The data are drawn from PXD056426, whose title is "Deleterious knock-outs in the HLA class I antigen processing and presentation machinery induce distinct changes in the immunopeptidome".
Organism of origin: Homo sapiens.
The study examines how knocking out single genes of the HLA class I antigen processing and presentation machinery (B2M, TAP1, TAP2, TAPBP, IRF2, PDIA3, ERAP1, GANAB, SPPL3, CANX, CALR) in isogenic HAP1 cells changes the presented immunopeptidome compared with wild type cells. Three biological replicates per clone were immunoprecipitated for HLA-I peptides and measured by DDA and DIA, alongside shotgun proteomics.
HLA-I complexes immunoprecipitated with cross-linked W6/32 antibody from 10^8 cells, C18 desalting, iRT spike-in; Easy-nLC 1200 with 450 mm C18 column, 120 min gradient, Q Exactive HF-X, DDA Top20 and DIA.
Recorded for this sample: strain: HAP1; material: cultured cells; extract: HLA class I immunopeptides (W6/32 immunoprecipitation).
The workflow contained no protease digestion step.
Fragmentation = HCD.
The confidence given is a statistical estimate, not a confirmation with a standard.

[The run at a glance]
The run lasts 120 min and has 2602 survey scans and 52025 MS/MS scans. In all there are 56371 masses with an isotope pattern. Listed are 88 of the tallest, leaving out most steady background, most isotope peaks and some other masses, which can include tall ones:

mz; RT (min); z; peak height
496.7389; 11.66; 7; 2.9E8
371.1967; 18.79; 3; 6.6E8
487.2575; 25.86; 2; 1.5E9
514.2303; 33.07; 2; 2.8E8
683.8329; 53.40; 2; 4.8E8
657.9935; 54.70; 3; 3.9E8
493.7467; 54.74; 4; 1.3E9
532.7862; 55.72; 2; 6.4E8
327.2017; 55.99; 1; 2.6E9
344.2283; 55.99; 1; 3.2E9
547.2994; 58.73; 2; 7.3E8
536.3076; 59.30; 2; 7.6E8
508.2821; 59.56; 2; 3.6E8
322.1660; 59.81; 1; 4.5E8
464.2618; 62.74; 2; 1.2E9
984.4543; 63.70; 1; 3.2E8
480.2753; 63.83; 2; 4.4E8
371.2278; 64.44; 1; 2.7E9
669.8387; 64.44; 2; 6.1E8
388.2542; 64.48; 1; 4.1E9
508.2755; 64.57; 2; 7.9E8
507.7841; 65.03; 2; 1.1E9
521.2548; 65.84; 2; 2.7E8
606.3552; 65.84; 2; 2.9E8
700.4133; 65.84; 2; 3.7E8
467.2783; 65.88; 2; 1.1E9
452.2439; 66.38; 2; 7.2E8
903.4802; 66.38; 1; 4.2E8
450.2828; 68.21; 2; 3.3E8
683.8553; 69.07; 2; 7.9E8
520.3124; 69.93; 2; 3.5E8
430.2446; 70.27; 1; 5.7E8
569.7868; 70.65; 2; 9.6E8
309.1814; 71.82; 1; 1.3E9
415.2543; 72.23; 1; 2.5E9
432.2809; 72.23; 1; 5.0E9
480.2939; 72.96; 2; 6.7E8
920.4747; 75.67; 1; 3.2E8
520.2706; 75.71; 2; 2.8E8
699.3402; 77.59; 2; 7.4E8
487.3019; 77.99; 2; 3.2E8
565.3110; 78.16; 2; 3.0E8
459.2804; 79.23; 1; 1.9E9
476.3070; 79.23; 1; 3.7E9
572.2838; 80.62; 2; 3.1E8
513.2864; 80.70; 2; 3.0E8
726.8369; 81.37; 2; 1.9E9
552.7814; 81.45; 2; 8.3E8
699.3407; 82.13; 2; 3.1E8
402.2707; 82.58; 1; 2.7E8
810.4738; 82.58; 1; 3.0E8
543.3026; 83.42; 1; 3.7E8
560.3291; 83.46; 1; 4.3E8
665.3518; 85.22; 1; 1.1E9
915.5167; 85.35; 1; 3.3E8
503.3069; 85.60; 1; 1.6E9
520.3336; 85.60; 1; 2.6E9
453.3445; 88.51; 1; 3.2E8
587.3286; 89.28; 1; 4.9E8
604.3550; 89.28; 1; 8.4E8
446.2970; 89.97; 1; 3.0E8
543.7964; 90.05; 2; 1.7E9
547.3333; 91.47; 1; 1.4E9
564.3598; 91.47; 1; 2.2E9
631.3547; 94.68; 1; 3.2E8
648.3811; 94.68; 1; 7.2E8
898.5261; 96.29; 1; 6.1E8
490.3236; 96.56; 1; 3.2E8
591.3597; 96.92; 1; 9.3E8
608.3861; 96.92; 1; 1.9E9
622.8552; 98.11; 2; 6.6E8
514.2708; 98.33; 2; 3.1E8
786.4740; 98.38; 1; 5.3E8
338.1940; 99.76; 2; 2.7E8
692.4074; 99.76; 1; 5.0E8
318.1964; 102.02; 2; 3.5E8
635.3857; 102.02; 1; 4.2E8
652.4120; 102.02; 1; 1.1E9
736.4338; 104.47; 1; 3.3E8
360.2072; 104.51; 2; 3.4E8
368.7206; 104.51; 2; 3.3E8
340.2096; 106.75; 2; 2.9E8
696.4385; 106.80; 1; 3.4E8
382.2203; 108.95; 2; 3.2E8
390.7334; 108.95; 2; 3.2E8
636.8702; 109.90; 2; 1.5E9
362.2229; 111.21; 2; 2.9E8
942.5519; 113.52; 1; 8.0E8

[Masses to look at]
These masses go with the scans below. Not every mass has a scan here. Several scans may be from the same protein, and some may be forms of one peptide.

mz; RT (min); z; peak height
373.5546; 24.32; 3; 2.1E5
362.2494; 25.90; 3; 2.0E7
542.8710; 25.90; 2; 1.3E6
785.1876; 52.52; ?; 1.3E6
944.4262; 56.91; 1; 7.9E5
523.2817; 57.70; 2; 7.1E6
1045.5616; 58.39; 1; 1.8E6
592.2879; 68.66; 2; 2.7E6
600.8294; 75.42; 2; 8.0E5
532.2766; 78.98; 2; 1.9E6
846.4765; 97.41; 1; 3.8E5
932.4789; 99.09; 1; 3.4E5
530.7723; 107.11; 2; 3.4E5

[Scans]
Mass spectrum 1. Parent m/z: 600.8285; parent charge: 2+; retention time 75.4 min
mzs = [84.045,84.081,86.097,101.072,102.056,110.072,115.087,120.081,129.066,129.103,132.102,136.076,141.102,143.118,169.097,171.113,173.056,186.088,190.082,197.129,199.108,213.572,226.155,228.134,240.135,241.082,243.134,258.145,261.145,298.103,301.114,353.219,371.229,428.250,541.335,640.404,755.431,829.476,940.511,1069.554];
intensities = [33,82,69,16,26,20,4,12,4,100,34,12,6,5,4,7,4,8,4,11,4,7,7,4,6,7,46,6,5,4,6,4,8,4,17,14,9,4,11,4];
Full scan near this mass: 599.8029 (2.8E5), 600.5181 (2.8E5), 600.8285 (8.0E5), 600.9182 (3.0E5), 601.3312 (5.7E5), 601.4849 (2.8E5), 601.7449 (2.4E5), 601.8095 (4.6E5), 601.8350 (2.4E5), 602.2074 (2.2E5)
Peak assignments: 132.10 y1 +L; 261.15 y2 +E; 258.15 b2 +KE; 371.23 b3 +L; 428.25 b4 +G; 541.34 b5 +L; 640.40 b6 +V; 755.43 b7 +D; 940.51 b9 +GQ; 1069.55 b10 +E; 243.13 y2-H2O; 240.14 b2-H2O; 353.22 b3-H2O; 301.11 DGQ internal; 84.05 immonium E-H2O; 84.08 immonium K-NH3; 86.10 immonium L/I; 101.07 immonium Q; 102.06 immonium E
Possible peptides:
  KELGLVDGQEL | very high, 99%
Protein: NEDD8-activating enzyme E1 catalytic subunit (UBA3, Q8TBC4)

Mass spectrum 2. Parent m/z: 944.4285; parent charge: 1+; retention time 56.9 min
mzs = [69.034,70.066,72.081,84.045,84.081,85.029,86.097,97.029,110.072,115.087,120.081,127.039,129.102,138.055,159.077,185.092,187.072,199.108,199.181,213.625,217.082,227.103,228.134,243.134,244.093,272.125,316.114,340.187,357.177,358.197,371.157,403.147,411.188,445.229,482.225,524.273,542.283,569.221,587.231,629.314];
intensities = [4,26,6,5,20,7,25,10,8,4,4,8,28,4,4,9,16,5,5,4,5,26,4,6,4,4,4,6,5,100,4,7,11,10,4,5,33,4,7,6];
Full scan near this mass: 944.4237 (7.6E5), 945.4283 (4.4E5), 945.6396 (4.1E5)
Peak assignments: 358.20 y3 +PEL; 445.23 y4 +S; 542.28 y5 +P; 629.31 y6 +S; 187.07 b2 +GE; 316.11 b3 +E; 403.15 b4 +S; 587.23 b6 +PS; 243.13 y2-H2O; 340.19 y3-H2O; 524.27 y5-H2O; 569.22 b6-H2O; 159.08 a2; 185.09 SP internal; 199.11 PE-CO internal; 217.08 ES internal; 227.10 PE internal; 272.13 SPS internal; 411.19 PSPE internal; 70.07 immonium P; 84.05 immonium E-H2O; 86.10 immonium L/I
Possible peptides:
  GEESPSPEL | very high, 99%
Protein: Testis-expressed protein 264 (TEX264, Q9Y6I9)

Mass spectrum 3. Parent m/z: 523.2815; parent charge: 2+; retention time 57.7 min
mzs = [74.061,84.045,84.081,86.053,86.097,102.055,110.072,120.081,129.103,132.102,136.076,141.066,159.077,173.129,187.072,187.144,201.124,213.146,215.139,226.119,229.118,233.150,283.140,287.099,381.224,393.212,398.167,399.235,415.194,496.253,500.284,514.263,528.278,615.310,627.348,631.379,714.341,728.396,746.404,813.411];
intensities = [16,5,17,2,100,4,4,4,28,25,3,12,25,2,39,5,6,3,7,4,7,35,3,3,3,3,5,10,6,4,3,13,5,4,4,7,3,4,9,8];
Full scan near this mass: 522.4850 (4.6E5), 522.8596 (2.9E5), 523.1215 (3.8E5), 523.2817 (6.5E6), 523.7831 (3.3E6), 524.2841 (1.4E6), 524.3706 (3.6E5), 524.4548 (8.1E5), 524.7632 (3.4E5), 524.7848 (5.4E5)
Peak assignments: 132.10 y1 +L; 233.15 y2 +T; 631.38 y6; 746.40 y7 +D; 187.07 b2 +GE; 714.34 b7; 813.41 b8 +V; 215.14 y2-H2O; 728.40 y7-H2O; 159.08 a2; 173.13 VT-CO internal; 201.12 VT internal; 229.12 ID internal; 287.10 DGN internal; 399.24 GNKV internal; 415.19 DGNK internal; 74.06 immonium T; 84.05 immonium E-H2O; 84.08 immonium K-NH3; 86.10 immonium L/I; 102.06 immonium E
Possible peptides:
  GEIDGNKVTL | very high, 99%
Protein: Nucleolin (NCL, P19338)

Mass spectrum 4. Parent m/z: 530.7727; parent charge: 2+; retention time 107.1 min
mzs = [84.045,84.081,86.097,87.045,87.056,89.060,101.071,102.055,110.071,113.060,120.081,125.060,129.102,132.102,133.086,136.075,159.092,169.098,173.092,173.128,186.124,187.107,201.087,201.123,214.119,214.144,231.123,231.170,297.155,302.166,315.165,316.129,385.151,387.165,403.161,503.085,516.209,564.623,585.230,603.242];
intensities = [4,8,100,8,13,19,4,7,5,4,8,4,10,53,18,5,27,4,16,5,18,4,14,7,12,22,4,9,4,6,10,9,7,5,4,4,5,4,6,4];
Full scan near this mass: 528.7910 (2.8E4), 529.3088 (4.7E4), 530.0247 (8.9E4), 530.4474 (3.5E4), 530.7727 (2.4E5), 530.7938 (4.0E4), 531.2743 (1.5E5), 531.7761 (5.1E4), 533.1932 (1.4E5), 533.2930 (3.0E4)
Peak assignments: 132.10 y1 +L; 231.17 y2 +V; 201.09 b2 +AE; 387.17 b3 +W; 516.21 b4 +E; 603.24 b5 +S; 585.23 b5-H2O; 173.09 a2; 173.13 SI-CO internal; 186.12 NV-CO internal; 201.12 SI internal; 214.12 NV internal; 297.16 SIN-H2O internal; 315.17 SIN internal; 316.13 EW internal; 385.15 WES-H2O internal; 403.16 WES internal; 84.05 immonium E-H2O; 86.10 immonium L/I; 87.06 immonium N; 102.06 immonium E; 159.09 immonium W
Possible peptides:
  AEWESINVL | high, 95%
Protein: Centrosomal protein of 70 kDa (CEP70, Q8NHQ1)

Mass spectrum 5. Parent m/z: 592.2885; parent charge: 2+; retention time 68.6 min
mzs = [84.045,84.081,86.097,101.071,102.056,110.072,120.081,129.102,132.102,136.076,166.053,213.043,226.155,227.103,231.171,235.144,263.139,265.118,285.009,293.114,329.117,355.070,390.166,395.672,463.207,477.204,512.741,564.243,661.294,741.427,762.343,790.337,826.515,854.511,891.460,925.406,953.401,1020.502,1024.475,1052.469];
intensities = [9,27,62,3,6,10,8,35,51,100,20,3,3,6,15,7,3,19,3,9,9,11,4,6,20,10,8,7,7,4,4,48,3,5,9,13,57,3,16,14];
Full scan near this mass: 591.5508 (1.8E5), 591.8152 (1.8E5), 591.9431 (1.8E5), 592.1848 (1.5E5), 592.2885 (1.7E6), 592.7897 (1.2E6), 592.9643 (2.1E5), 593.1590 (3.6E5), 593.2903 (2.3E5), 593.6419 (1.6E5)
Peak assignments: 132.10 y1 +L; 231.17 y2 +V; 891.46 y7; 1020.50 y8 +E; 293.11 b2 +YE; 564.24 b4 +DR; 661.29 b5 +P; 790.34 b6 +E; 395.67 b6++; 953.40 b7 +Y; 477.20 b7++; 1052.47 b8 +V; 265.12 a2; 762.34 a6; 925.41 a7; 1024.48 a8; 227.10 PE internal; 235.14 YV-CO internal; 263.14 YV internal; 390.17 PEY internal; 84.05 immonium E-H2O; 86.10 immonium L/I; 102.06 immonium E; 136.08 immonium Y
Possible peptides:
  YEDRPEYVL | very high, 99%
Protein: Cadherin EGF LAG seven-pass G-type receptor 2 (CELSR2, Q9HCU4)

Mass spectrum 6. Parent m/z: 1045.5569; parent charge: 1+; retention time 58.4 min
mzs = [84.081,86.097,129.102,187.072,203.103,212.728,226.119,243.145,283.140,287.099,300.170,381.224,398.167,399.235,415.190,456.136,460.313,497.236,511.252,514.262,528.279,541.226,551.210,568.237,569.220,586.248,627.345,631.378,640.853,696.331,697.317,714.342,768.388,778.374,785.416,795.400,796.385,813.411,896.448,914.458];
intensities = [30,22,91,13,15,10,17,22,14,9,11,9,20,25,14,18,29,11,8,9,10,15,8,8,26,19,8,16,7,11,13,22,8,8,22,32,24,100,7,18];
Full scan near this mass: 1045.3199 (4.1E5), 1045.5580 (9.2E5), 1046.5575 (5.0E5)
Same neutral mass as scan 3, in a different charge state. Shared peaks include scan 3's b2, b7, b8 and y6.
Peak assignments: 460.31 y4; 631.38 y6 +GN; 187.07 b2 +GE; 586.25 b6; 714.34 b7 +K; 813.41 b8 +V; 914.46 b9 +T; 568.24 b6-H2O; 569.22 b6-NH3; 696.33 b7-H2O; 697.32 b7-NH3; 795.40 b8-H2O; 796.39 b8-NH3; 896.45 b9-H2O; 785.42 a8; 243.15 NK internal; 287.10 DGN internal; 399.24 GNKV internal; 84.08 immonium K-NH3; 86.10 immonium L/I
Possible peptides:
  GEIDGNKVTL | very high, 99%
Protein: Nucleolin (NCL, P19338)

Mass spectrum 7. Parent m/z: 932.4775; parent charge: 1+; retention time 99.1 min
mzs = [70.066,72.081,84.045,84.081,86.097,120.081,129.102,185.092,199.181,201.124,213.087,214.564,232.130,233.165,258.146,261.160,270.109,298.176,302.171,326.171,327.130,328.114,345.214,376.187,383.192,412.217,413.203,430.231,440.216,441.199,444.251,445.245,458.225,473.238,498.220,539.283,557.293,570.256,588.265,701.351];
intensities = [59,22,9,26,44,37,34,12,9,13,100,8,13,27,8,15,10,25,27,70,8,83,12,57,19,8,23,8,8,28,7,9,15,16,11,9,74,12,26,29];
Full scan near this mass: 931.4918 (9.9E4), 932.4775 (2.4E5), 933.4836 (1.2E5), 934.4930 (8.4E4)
Peak assignments: 232.13 y3 +GGV; 345.21 y4 +I; 557.29 y6 +PD; 261.16 b2 +FL; 376.19 b3 +D; 473.24 b4 +P; 588.27 b5 +D; 701.35 b6 +I; 539.28 y6-H2O; 570.26 b5-H2O; 233.17 a2; 445.25 a4; 185.09 DP-CO internal; 213.09 DP internal; 326.17 LDP internal; 328.11 DPD internal; 383.19 PDIG internal; 440.22 PDIGG internal; 441.20 LDPD internal; 70.07 immonium P; 72.08 immonium V; 86.10 immonium L/I; 120.08 immonium F
Possible peptides:
  FLDPDIGGV | very high, 99%
Protein: Methylcytosine dioxygenase TET2 (TET2, Q6N021)

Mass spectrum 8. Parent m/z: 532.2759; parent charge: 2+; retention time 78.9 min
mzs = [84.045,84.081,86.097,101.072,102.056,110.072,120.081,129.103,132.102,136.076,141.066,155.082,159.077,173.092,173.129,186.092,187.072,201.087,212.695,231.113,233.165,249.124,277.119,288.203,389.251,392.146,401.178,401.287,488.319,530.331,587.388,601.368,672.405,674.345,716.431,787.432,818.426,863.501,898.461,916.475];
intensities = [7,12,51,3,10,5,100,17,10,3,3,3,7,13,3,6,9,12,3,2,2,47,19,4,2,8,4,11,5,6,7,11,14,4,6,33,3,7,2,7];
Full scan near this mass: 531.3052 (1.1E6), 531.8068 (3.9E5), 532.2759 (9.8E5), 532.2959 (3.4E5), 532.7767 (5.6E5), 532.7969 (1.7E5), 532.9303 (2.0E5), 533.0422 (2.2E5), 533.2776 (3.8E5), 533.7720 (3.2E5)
Peak assignments: 132.10 y1 +L; 288.20 y2 +R; 401.29 y3 +I; 530.33 y4 +E; 601.37 y5 +A; 672.41 y6 +A; 787.43 y7 +D; 916.48 y8 +E; 277.12 b2 +FE; 392.15 b3 +D; 898.46 y8-H2O; 249.12 a2; 159.08 DA-CO internal; 173.09 AE-CO internal; 187.07 DA internal; 201.09 AE internal; 84.05 immonium E-H2O; 86.10 immonium L/I; 102.06 immonium E; 120.08 immonium F
Possible peptides:
  FEDAAEIRL | very high, 99%
Protein: Nucleolin (NCL, P19338)

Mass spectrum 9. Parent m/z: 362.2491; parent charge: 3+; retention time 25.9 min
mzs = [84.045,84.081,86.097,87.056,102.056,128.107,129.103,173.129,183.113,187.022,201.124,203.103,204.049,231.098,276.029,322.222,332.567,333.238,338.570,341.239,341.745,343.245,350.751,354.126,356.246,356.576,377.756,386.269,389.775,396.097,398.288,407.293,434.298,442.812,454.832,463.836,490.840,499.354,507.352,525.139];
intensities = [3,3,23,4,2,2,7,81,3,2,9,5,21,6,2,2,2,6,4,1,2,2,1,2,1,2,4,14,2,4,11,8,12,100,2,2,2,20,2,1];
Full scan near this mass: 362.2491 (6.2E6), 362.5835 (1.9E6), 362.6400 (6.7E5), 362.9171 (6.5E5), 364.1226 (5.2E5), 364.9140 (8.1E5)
Peak assignments: 322.22 y5++; 386.27 y6++ +K; 442.81 y7++ +L; 499.35 y8++ +L; 333.24 y8+++; 201.12 b2 +SL; 356.25 b6++; 434.30 b7++ +R; 377.76 y6-NH3++; 490.84 y8-NH3++; 183.11 b2-H2O; 173.13 a2; 356.58 parent-NH3+++; 398.29 LKR internal; 84.08 immonium K-NH3; 86.10 immonium L/I
Possible peptides:
  SLLKRLRKA | high, 95%
Protein: Small ribosomal subunit protein uS19 (RPS15, P62841)

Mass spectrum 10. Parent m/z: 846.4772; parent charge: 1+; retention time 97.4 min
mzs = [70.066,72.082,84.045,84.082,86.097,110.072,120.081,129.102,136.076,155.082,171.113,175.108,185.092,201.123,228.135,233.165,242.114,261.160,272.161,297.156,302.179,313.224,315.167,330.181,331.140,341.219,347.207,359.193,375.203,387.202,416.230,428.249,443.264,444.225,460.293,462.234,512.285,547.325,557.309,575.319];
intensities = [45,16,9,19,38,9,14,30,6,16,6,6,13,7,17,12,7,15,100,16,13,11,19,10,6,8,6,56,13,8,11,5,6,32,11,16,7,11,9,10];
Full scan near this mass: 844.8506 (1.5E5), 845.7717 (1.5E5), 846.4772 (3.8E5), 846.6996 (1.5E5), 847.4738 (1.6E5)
Peak assignments: 175.11 y2 +GV; 272.16 y3 +P; 359.19 y4 +S; 261.16 b2 +FL; 375.20 b4 +GG; 575.32 b6 +LS; 557.31 b6-H2O; 233.17 a2; 347.21 a4; 547.33 a6; 155.08 PG internal; 171.11 LG internal; 185.09 SP internal; 201.12 LS internal; 228.14 LGG internal; 242.11 SPG internal; 315.17 GGLS internal; 341.22 LGGL internal; 70.07 immonium P; 72.08 immonium V; 86.10 immonium L/I; 120.08 immonium F
Possible peptides:
  FLGGLSPGV | very high, 98%
Protein: General transcription factor IIH subunit 4 (GTF2H4, Q92759)

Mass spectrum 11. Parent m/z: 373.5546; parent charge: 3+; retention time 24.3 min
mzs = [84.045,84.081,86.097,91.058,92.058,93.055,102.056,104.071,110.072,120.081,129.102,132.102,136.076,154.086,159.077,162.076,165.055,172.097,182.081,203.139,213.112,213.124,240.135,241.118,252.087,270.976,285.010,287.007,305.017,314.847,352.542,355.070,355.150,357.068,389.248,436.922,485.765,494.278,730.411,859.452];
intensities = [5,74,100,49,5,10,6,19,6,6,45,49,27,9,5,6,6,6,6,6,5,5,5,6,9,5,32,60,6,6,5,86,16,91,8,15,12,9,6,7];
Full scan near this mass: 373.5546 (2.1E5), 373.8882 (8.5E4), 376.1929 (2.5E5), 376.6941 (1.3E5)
Peak assignments: 132.10 y1 +L; 203.14 y2 +A; 494.28 b9++; 240.14 b2-H2O; 241.12 b2-NH3; 485.77 b9-NH3++; 84.05 immonium E-H2O; 84.08 immonium K-NH3; 86.10 immonium L/I; 102.06 immonium E
Possible peptides:
  KESKSKIDAL | low, 60%
Protein: Centrosomal protein of 70 kDa (CEP70, Q8NHQ1), if the peptide is right

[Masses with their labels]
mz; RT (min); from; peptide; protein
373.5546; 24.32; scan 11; KESKSKIDAL (uncertain); CEP70, if the peptide is right
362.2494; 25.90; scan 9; SLLKRLRKA; RPS15
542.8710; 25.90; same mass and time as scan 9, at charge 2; SLLKRLRKA; RPS15
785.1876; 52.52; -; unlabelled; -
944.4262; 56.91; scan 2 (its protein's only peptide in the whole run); GEESPSPEL; TEX264 (rests on one peptide)
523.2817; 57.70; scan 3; GEIDGNKVTL; NCL
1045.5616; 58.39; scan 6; GEIDGNKVTL; NCL
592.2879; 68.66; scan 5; YEDRPEYVL; CELSR2
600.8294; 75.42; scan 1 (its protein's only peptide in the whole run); KELGLVDGQEL; UBA3 (rests on one peptide)
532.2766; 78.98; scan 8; FEDAAEIRL; NCL
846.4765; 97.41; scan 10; FLGGLSPGV; GTF2H4
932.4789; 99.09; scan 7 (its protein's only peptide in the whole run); FLDPDIGGV; TET2 (rests on one peptide)
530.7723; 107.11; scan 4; AEWESINVL; CEP70

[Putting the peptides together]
- Scans 3, 6 and 8: 2 peptides of Nucleolin (NCL, P19338). These scans cover residues 413-421 and 633-642 of its 710 residues.